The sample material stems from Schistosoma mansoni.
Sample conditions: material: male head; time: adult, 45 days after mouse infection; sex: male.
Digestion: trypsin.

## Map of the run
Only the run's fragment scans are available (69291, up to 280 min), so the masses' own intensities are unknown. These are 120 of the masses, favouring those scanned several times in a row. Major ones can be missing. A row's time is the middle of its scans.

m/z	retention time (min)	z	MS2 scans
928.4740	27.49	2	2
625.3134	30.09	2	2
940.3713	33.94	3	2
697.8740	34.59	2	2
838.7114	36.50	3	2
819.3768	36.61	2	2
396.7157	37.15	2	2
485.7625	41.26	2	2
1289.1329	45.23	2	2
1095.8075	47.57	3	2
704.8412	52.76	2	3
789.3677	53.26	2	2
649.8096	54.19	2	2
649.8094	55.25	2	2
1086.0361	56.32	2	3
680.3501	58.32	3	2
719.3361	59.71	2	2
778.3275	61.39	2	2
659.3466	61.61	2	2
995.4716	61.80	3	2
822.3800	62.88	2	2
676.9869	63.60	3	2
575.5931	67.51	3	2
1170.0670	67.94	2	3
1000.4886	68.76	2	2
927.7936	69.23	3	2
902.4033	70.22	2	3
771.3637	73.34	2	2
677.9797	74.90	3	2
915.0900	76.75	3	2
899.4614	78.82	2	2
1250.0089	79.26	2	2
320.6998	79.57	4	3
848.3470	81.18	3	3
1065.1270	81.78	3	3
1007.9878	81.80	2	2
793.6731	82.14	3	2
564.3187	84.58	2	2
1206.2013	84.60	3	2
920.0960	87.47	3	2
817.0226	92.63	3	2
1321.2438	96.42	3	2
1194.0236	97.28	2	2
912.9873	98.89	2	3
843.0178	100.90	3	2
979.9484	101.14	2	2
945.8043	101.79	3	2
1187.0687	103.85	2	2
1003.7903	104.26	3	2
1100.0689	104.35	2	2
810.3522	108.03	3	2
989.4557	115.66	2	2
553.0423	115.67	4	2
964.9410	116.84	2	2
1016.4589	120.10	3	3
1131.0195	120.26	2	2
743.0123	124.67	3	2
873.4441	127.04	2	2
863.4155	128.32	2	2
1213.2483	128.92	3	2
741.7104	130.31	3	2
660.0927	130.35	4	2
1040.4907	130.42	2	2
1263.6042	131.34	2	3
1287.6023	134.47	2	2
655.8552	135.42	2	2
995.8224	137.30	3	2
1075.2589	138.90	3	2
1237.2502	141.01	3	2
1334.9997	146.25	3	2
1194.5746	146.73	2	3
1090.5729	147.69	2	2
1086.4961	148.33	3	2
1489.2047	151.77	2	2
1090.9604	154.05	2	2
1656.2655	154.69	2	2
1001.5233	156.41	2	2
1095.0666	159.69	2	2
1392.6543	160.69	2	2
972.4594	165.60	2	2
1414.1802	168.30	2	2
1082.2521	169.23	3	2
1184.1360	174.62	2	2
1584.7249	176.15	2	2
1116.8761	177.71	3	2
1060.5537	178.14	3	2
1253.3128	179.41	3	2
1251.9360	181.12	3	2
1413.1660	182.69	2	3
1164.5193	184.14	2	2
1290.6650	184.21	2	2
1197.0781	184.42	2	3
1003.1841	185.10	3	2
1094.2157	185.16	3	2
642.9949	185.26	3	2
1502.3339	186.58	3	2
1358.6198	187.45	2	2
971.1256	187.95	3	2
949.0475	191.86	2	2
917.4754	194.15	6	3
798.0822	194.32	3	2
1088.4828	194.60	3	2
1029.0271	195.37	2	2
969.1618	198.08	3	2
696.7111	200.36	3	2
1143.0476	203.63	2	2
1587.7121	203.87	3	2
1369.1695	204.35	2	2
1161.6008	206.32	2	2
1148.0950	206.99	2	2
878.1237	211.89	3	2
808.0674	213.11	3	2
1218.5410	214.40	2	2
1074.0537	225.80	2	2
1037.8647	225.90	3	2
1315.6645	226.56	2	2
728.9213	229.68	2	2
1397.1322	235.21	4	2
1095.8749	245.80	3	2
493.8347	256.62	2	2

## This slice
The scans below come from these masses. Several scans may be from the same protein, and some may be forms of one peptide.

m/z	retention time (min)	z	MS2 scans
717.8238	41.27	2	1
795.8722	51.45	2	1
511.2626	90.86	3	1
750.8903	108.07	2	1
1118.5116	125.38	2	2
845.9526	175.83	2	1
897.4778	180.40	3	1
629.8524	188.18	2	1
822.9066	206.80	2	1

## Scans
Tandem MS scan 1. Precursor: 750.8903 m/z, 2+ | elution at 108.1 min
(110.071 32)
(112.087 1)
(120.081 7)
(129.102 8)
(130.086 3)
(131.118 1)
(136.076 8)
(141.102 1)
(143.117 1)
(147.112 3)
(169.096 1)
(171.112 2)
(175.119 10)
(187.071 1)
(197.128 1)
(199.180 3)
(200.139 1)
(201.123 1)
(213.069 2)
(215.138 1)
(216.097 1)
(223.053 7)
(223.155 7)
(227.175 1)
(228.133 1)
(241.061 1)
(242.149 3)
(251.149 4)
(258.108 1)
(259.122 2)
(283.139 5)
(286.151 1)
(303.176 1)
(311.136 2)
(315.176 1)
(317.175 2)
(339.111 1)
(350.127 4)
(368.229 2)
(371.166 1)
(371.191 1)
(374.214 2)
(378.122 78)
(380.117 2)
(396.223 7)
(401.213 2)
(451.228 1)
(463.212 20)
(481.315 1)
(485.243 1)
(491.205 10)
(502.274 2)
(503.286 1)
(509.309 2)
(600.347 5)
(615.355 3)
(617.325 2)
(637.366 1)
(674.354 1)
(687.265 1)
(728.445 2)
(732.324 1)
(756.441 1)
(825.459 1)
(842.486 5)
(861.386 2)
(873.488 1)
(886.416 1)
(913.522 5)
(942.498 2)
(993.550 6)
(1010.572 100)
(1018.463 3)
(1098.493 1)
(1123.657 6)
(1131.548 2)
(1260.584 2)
Best candidate: C[Pyro-carbamidomethyl]PHLPANLIQAQR [likely]
From: 6-phosphogluconate dehydrogenase, decarboxylating (A0A5K4F8U0), if the peptide is right
Assignments:
m/z 110.071: immonium H
m/z 112.087: immonium R-NH3
m/z 141.102: internal PA-CO
m/z 169.096: internal PA
m/z 175.119: y1
m/z 199.180: internal LI-CO
m/z 200.139: internal NL-CO
m/z 213.069: a2
m/z 223.053: b2-H2O
m/z 223.155: internal HL-CO
m/z 227.175: internal LI
m/z 228.133: internal NL
m/z 241.061: b2
m/z 242.149: internal IQ
m/z 251.149: internal HL
m/z 283.139: internal PAN
m/z 286.151: y2-NH3
m/z 303.176: y2
m/z 350.127: a3
m/z 374.214: y3
m/z 378.122: b3
m/z 396.223: internal LPAN
m/z 463.212: a4
m/z 485.243: y4-NH3
m/z 491.205: b4
m/z 502.274: y4
m/z 509.309: internal PANLI
m/z 615.355: y5
m/z 637.366: internal PANLIQ
m/z 728.445: y6
m/z 825.459: y7-NH3
m/z 842.486: y7
m/z 886.416: b8
m/z 913.522: y8
m/z 993.550: y9-NH3
m/z 1010.572: y9
m/z 1123.657: y10

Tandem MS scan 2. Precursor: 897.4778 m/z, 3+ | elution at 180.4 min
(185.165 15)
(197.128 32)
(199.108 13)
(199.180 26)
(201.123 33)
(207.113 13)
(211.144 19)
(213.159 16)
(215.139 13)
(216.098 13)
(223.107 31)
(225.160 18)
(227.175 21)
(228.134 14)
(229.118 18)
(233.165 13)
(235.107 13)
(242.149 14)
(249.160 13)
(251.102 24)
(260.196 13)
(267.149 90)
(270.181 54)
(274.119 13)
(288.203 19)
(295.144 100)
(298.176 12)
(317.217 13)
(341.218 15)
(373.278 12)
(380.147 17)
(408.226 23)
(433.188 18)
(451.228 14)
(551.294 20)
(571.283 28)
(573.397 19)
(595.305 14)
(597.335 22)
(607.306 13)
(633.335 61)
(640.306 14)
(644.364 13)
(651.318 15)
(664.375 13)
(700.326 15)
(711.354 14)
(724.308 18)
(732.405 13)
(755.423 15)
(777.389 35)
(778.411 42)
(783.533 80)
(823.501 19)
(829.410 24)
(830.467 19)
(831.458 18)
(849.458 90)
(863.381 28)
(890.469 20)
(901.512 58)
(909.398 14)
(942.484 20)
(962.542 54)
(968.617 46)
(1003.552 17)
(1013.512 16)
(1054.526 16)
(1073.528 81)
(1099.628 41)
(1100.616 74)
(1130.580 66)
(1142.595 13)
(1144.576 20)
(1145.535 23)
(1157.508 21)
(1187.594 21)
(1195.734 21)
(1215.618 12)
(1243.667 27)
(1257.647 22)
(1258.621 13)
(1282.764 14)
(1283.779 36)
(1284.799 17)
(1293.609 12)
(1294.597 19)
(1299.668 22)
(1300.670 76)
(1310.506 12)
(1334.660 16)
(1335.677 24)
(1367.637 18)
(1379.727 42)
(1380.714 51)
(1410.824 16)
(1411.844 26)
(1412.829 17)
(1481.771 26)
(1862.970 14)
Best candidate: VVSHGALNAIPTPVFSSALSFYDGIK [confident]
From: 6-phosphogluconate dehydrogenase, decarboxylating (A0A5K4F8U0)
Assignments:
m/z 260.196: y2
m/z 267.149: b6-H2O++
m/z 317.217: y3
m/z 551.294: b6
m/z 595.305: y5
m/z 664.375: b7
m/z 778.411: b8
m/z 829.410: y7
m/z 831.458: b9-H2O
m/z 849.458: b9
m/z 942.484: y8
m/z 962.542: b10
m/z 1013.512: y9
m/z 1187.594: y11
m/z 1334.660: y12
Another precursor seems to contribute: FFLIEDM[Oxidation]ANLTHLNDASVLENLR (3+, m/z 897.78): y2 288.203, b2 295.144, b3 408.226, y7 830.467, y8 901.512, y10 1130.580, y11 1243.667, y12 1380.714, y13 1481.771

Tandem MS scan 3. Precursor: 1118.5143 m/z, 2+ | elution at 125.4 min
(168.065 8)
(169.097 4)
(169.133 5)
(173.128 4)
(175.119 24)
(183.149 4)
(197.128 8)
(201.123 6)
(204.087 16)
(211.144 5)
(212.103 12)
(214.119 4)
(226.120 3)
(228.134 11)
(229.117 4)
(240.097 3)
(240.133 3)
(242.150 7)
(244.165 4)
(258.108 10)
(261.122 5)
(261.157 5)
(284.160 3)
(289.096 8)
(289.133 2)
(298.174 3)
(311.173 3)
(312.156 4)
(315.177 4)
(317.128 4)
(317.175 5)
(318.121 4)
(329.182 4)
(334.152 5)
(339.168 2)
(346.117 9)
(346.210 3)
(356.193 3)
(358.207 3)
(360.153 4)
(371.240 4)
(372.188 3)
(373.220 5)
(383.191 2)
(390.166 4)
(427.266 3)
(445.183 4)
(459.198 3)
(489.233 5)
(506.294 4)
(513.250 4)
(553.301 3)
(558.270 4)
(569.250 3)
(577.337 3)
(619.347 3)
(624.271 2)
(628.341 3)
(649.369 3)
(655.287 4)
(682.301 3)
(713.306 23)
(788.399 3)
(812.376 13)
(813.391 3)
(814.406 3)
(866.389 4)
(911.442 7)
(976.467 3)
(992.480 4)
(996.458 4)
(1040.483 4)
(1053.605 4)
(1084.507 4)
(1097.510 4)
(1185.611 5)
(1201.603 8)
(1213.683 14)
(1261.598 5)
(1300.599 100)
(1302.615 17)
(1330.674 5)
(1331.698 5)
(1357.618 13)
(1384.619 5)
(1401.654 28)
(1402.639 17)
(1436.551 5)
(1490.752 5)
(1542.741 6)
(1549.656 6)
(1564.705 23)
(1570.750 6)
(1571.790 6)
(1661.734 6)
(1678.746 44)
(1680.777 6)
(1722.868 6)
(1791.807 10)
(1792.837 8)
Best candidate: VGC[Carbamidomethyl]QLNYTPYEVVGSAYC[Carbamidomethyl]R [confident]
From: 2-hydroxyacyl-CoA lyase 2 (A0A3Q0KBV0)
Assignments:
m/z 175.119: y1
m/z 201.123: internal EV-CO
m/z 228.134: internal LN
m/z 229.117: internal EV
m/z 242.150: internal QL
m/z 261.122: internal PY
m/z 289.096: internal C[Carbamidomethyl]Q
m/z 289.133: a3
m/z 317.128: b3
m/z 318.121: y2-NH3
m/z 346.117: internal GC[Carbamidomethyl]Q
m/z 356.193: internal QLN
m/z 390.166: internal PYE
m/z 445.183: b4
m/z 459.198: internal GC[Carbamidomethyl]QL
m/z 489.233: internal PYEV
m/z 558.270: b5
m/z 569.250: y4
m/z 655.287: b6-NH3
m/z 713.306: y6
m/z 812.376: y7
m/z 911.442: y8
m/z 1040.483: y9
m/z 1300.599: y11
m/z 1384.619: y12-NH3
m/z 1401.654: y12
m/z 1564.705: y13
m/z 1661.734: y14-NH3
m/z 1678.746: y14

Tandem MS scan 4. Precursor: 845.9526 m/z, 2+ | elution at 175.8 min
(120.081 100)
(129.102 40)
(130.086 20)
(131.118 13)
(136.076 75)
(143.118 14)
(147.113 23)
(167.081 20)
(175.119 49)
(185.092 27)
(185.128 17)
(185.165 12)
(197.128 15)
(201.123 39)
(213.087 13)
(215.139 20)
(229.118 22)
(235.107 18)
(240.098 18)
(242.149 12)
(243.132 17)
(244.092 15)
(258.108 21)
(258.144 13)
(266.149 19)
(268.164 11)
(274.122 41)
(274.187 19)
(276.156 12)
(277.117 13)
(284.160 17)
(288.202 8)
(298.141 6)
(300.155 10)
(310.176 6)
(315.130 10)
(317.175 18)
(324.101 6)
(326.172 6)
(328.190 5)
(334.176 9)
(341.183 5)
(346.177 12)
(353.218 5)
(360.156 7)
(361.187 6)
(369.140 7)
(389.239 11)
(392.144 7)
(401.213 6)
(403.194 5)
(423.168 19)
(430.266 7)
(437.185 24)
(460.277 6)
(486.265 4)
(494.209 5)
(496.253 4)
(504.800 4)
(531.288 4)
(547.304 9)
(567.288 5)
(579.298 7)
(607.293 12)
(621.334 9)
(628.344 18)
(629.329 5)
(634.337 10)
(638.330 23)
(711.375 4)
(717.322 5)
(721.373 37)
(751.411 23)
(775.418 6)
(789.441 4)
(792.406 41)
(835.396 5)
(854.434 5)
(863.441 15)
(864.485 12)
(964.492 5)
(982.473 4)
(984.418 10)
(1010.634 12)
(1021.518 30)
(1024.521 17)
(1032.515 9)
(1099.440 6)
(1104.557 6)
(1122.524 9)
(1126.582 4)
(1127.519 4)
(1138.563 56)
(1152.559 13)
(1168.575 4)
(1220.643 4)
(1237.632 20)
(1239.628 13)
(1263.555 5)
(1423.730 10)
Best candidate: GIPSVVNC[Carbamidomethyl]LIAASSFR [confident]
From: 2-hydroxyacyl-CoA lyase 2 (A0A3Q0KBV0)
Assignments:
m/z 120.081: immonium F
m/z 143.118: a2
m/z 175.119: y1
m/z 266.149: internal PSV-H2O
m/z 268.164: b3
m/z 284.160: internal PSV
m/z 496.253: y4
m/z 567.288: y5
m/z 638.330: y6
m/z 751.411: y7
m/z 864.485: y8
m/z 1024.521: y9
m/z 1138.563: y10
m/z 1237.632: y11
m/z 1423.730: y13

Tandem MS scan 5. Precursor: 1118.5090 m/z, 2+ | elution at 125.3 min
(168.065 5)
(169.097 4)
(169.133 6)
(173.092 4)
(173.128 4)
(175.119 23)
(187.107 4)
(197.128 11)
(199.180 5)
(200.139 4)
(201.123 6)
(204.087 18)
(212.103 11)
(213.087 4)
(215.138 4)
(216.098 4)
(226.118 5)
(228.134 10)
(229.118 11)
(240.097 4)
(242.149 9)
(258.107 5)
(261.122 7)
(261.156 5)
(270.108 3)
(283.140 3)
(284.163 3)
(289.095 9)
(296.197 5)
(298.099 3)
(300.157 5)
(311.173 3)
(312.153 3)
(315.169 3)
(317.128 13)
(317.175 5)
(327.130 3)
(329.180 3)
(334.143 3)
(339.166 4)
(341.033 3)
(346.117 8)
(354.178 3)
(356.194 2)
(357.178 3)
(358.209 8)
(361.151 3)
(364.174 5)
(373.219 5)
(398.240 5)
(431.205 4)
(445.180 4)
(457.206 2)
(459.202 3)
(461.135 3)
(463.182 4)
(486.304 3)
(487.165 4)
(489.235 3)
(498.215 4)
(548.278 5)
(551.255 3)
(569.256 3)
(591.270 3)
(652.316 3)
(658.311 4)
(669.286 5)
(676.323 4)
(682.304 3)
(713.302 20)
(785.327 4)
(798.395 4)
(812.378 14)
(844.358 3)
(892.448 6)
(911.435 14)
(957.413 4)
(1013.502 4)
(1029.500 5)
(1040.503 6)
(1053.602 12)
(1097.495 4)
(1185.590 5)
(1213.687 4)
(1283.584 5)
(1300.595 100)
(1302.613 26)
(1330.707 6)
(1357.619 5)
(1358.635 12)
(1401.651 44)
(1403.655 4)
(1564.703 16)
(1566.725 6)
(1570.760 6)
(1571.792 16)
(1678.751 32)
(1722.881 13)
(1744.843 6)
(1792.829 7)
Same precursor as scan 3 and at about the same time. The peaks in common include that scan's y6, y7, y8, y9, y11, y12, y13 and y14.
Best candidate: VGC[Carbamidomethyl]QLNYTPYEVVGSAYC[Carbamidomethyl]R [confident]
From: 2-hydroxyacyl-CoA lyase 2 (A0A3Q0KBV0)
Assignments:
m/z 175.119: y1
m/z 216.098: internal GSA
m/z 317.128: b3
m/z 346.117: internal GC[Carbamidomethyl]Q
m/z 356.194: internal QLN
m/z 445.180: b4
m/z 459.202: internal GC[Carbamidomethyl]QL
m/z 489.235: internal PYEV
m/z 498.215: y3
m/z 569.256: y4
m/z 713.302: y6
m/z 812.378: y7
m/z 911.435: y8
m/z 1040.503: y9
m/z 1283.584: y11-NH3
m/z 1300.595: y11
m/z 1401.651: y12
m/z 1564.703: y13
m/z 1678.751: y14

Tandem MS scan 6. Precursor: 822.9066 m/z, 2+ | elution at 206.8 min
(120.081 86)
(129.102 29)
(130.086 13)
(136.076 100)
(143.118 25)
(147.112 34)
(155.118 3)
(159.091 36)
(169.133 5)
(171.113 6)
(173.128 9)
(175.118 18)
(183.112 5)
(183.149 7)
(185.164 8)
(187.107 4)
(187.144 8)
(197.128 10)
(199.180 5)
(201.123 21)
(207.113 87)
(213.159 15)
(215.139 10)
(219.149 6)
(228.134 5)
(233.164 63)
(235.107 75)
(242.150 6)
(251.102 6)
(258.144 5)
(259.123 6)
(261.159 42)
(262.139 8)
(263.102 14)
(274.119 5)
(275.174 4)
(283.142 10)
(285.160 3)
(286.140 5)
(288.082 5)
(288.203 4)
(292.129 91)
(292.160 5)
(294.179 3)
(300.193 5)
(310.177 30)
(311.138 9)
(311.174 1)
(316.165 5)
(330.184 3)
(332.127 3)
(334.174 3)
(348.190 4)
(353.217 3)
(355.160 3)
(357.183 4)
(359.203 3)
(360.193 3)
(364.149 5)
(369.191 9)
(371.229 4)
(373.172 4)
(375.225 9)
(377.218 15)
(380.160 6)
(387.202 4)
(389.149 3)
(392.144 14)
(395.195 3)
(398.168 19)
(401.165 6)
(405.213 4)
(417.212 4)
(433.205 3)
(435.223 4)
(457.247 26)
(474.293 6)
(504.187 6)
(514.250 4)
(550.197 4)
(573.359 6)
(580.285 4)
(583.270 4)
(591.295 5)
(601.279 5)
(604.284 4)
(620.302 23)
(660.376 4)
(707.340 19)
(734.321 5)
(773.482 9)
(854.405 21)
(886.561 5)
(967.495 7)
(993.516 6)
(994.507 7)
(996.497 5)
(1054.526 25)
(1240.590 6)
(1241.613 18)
Best candidate: AYGIWSLFSYFYK [confident]
From: MEG-12 (A0A3Q0KQ41)
Assignments:
m/z 120.081: immonium F
m/z 129.102: y1-H2O
m/z 130.086: y1-NH3
m/z 136.076: immonium Y
m/z 143.118: internal GI-CO
m/z 147.112: y1
m/z 159.091: immonium W
m/z 171.113: internal GI
m/z 173.128: internal SL-CO
m/z 183.112: internal SL-H2O
m/z 201.123: internal SL
m/z 207.113: a2
m/z 233.164: internal LF-CO
m/z 235.107: b2
m/z 251.102: internal SY
m/z 261.159: internal LF
m/z 274.119: b3-H2O
m/z 283.142: internal YF-CO
m/z 292.129: b3
m/z 310.177: y2
m/z 311.138: internal YF
m/z 334.174: internal YGI
m/z 348.190: internal SLF
m/z 377.218: a4
m/z 380.160: internal FSY-H2O
m/z 387.202: b4-H2O
m/z 398.168: internal FSY
m/z 405.213: b4
m/z 435.223: internal SLFS
m/z 457.247: y3
m/z 591.295: b5
m/z 620.302: y4
m/z 707.340: y5
m/z 854.405: y6
m/z 967.495: y7
m/z 1054.526: y8
m/z 1240.590: y9

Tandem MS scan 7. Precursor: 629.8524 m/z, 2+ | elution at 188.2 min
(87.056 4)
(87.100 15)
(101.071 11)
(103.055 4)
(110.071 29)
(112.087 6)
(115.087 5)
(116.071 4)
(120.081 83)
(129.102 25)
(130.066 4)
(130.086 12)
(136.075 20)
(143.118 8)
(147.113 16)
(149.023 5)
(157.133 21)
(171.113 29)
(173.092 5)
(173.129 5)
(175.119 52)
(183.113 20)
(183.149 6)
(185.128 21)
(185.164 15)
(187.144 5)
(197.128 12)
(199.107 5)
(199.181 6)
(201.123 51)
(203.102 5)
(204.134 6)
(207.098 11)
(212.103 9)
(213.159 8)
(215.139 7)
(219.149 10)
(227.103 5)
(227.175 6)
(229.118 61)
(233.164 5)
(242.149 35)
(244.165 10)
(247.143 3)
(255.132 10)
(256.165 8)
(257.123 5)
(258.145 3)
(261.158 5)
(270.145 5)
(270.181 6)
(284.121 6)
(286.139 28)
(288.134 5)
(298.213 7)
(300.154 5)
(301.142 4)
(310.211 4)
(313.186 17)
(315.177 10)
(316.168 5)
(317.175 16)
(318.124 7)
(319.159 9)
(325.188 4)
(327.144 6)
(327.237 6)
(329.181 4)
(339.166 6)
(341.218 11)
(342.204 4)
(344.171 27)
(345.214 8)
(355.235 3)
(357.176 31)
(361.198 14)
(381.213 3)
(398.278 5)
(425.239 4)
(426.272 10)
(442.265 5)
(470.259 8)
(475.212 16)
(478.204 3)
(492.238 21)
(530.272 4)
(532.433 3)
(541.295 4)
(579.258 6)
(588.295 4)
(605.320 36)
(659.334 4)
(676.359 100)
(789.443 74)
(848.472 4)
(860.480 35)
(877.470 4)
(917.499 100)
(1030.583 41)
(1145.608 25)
Best candidate: LDLGAIALMWR [confident]
From: 6-phosphogluconate dehydrogenase, decarboxylating (A0A5K4F8U0)
Assignments:
m/z 112.087: immonium R-NH3
m/z 143.118: internal LG-CO
m/z 157.133: internal AI-CO
m/z 171.113: internal LG
m/z 175.119: y1
m/z 185.128: internal AI
m/z 201.123: a2
m/z 229.118: b2
m/z 242.149: internal LGA
m/z 256.165: internal AIA
m/z 286.139: internal DLG
m/z 298.213: internal IAL
m/z 313.186: internal GAIA
m/z 316.168: internal ALM
m/z 318.124: internal MW
m/z 342.204: b3
m/z 344.171: y2-NH3
m/z 355.235: internal LGAI
m/z 357.176: internal DLGA
m/z 361.198: y2
m/z 381.213: b4-H2O
m/z 442.265: a5
m/z 470.259: b5
m/z 475.212: y3-NH3
m/z 492.238: y3
m/z 588.295: y4-NH3
m/z 605.320: y4
m/z 659.334: y5-NH3
m/z 676.359: y5
m/z 789.443: y6
m/z 860.480: y7
m/z 917.499: y8
m/z 1030.583: y9
m/z 1145.608: y10

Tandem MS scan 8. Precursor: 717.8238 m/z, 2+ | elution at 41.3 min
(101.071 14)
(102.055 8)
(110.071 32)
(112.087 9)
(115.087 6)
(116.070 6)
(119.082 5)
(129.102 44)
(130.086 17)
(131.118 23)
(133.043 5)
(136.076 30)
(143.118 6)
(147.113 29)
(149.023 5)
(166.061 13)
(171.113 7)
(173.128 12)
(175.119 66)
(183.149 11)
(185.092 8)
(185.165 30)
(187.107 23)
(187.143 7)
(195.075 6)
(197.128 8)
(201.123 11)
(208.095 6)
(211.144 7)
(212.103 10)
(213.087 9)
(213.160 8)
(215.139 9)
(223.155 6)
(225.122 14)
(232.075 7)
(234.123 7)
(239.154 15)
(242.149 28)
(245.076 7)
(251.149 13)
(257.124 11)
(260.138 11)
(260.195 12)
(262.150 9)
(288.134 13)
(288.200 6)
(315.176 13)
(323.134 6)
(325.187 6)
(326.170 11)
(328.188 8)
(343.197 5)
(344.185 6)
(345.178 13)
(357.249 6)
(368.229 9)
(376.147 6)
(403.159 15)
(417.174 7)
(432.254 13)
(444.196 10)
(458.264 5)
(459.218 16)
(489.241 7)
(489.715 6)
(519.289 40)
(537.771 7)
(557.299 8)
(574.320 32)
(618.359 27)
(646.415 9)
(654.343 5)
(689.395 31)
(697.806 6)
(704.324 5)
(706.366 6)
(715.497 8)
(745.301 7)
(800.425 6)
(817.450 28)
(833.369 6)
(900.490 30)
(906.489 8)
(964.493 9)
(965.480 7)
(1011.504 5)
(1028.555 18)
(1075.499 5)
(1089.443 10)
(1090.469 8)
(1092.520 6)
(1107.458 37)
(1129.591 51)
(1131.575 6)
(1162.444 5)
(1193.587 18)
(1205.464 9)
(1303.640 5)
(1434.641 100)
Best candidate: VIDEC[Carbamidomethyl]EDGWRR [confident]
From: 6-phosphogluconate dehydrogenase, decarboxylating (A0A5K4F8U0)
Assignments:
m/z 102.055: immonium E
m/z 112.087: immonium R-NH3
m/z 133.043: immonium C(cam)
m/z 175.119: y1
m/z 185.165: a2
m/z 213.160: b2
m/z 328.188: b3
m/z 345.178: y5++
m/z 489.715: y7++
m/z 557.299: y4-NH3
m/z 574.320: y4
m/z 1089.443: y8-H2O
m/z 1107.458: y8
m/z 1205.464: y9-NH3
m/z 1434.641: prec
Another precursor seems to contribute: IQTQM[Oxidation]QAVSGLSR (2+, m/z 717.87): b2 242.149, y2 262.150, b3 343.197, y4 432.254, y5 519.289, y6 618.359, y7 689.395, y8 817.450, y9 964.493, y11 1193.587

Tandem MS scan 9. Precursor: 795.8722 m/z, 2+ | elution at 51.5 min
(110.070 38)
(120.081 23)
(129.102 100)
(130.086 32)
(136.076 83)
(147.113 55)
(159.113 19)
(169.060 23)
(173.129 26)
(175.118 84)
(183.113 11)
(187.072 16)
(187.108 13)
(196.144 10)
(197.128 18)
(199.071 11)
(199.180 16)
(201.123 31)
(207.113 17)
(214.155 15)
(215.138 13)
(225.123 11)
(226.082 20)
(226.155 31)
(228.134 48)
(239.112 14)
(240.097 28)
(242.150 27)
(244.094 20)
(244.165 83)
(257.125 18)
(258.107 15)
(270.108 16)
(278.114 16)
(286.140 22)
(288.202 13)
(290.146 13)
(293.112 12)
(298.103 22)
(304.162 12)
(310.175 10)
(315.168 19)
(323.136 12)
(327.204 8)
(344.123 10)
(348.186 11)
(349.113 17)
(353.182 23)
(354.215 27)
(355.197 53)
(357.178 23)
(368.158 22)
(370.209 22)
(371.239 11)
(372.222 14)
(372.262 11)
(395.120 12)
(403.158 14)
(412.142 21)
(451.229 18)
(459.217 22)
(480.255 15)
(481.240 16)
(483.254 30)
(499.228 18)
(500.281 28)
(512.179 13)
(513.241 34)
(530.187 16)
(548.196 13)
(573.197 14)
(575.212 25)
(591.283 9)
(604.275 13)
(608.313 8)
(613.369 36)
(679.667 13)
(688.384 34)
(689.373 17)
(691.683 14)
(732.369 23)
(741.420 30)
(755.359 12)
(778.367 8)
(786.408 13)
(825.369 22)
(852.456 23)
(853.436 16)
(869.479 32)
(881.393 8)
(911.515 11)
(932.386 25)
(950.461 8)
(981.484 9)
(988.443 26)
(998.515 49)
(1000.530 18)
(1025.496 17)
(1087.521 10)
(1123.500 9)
Best candidate: EGENYEQQLQQPK [confident]
From: MEG-12 (A0A3Q0KQ41)
Assignments:
m/z 129.102: y1-H2O
m/z 130.086: y1-NH3
m/z 136.076: immonium Y
m/z 147.113: y1
m/z 169.060: b2-H2O
m/z 187.072: b2
m/z 226.155: y2-H2O
m/z 244.165: y2
m/z 298.103: b3-H2O
m/z 354.215: y3-H2O
m/z 355.197: y3-NH3
m/z 370.209: internal QQL
m/z 372.222: y3
m/z 412.142: b4-H2O
m/z 483.254: y4-NH3
m/z 500.281: y4
m/z 575.212: b5-H2O
m/z 613.369: y5
m/z 741.420: y6
m/z 852.456: y7-NH3
m/z 869.479: y7
m/z 981.484: y8-NH3
m/z 998.515: y8

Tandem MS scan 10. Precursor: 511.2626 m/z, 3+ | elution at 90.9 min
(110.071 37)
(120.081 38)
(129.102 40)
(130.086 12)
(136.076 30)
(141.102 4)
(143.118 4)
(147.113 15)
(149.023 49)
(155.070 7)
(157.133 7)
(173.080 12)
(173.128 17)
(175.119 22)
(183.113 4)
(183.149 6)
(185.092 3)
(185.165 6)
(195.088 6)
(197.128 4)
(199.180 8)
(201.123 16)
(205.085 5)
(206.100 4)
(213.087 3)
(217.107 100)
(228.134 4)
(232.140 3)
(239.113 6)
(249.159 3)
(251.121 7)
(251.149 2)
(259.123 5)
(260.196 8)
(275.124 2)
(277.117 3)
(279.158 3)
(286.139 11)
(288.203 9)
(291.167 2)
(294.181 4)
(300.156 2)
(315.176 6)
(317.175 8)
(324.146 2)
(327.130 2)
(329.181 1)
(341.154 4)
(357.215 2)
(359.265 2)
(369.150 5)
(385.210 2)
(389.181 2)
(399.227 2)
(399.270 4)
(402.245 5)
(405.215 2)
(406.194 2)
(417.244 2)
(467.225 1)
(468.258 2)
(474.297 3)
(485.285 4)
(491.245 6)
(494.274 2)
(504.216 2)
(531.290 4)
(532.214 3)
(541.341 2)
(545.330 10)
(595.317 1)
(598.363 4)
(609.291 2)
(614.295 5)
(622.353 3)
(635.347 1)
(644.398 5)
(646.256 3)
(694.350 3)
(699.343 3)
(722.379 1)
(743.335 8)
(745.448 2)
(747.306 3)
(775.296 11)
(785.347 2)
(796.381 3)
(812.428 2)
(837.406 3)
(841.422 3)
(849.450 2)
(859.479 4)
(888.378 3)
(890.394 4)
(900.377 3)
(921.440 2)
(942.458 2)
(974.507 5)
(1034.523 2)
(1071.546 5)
Best candidate: SSGHYGGELVADVLK [confident]
From: 2-hydroxyacyl-CoA lyase 2 (A0A3Q0KBV0)
Assignments:
m/z 110.071: immonium H
m/z 129.102: y1-H2O
m/z 130.086: y1-NH3
m/z 136.076: immonium Y
m/z 147.113: y1
m/z 260.196: y2
m/z 286.139: internal VAD
m/z 300.156: internal GEL
m/z 341.154: a4
m/z 359.265: y3
m/z 369.150: b4
m/z 385.210: internal VADV
m/z 474.297: y4
m/z 504.216: a5
m/z 532.214: b5
m/z 545.330: y5
m/z 644.398: y6
m/z 646.256: b7
m/z 747.306: a8
m/z 775.296: b8
m/z 888.378: b9

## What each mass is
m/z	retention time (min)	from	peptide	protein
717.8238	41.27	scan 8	VIDEC[Carbamidomethyl]EDGWRR	6-phosphogluconate dehydrogenase, decarboxylating (A0A5K4F8U0)
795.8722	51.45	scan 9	EGENYEQQLQQPK	MEG-12 (A0A3Q0KQ41)
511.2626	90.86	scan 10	SSGHYGGELVADVLK	2-hydroxyacyl-CoA lyase 2 (A0A3Q0KBV0)
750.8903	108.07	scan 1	C[Pyro-carbamidomethyl]PHLPANLIQAQR (uncertain)	6-phosphogluconate dehydrogenase, decarboxylating (A0A5K4F8U0), if the peptide is right
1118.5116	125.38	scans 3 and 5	VGC[Carbamidomethyl]QLNYTPYEVVGSAYC[Carbamidomethyl]R	2-hydroxyacyl-CoA lyase 2 (A0A3Q0KBV0)
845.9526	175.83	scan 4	GIPSVVNC[Carbamidomethyl]LIAASSFR	2-hydroxyacyl-CoA lyase 2 (A0A3Q0KBV0)
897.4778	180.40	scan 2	VVSHGALNAIPTPVFSSALSFYDGIK	6-phosphogluconate dehydrogenase, decarboxylating (A0A5K4F8U0)
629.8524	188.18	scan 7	LDLGAIALMWR	6-phosphogluconate dehydrogenase, decarboxylating (A0A5K4F8U0)
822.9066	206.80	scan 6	AYGIWSLFSYFYK	MEG-12 (A0A3Q0KQ41)

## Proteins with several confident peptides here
- Scans 2, 7 and 8: 3 peptides of 6-phosphogluconate dehydrogenase, decarboxylating (A0A5K4F8U0). These scans cover residues 371-381 and 416-452 of its 501 residues. Scan 1 may belong here too.
- Scans 3, 4, 5 and 10: 3 peptides of 2-hydroxyacyl-CoA lyase 2 (A0A3Q0KBV0). These scans cover residues 32-46, 568-586 and 630-645 of its 651 residues.
- Scans 6 and 9: 2 peptides of MEG-12 (A0A3Q0KQ41). These scans cover residues 23-48 of its 65 residues.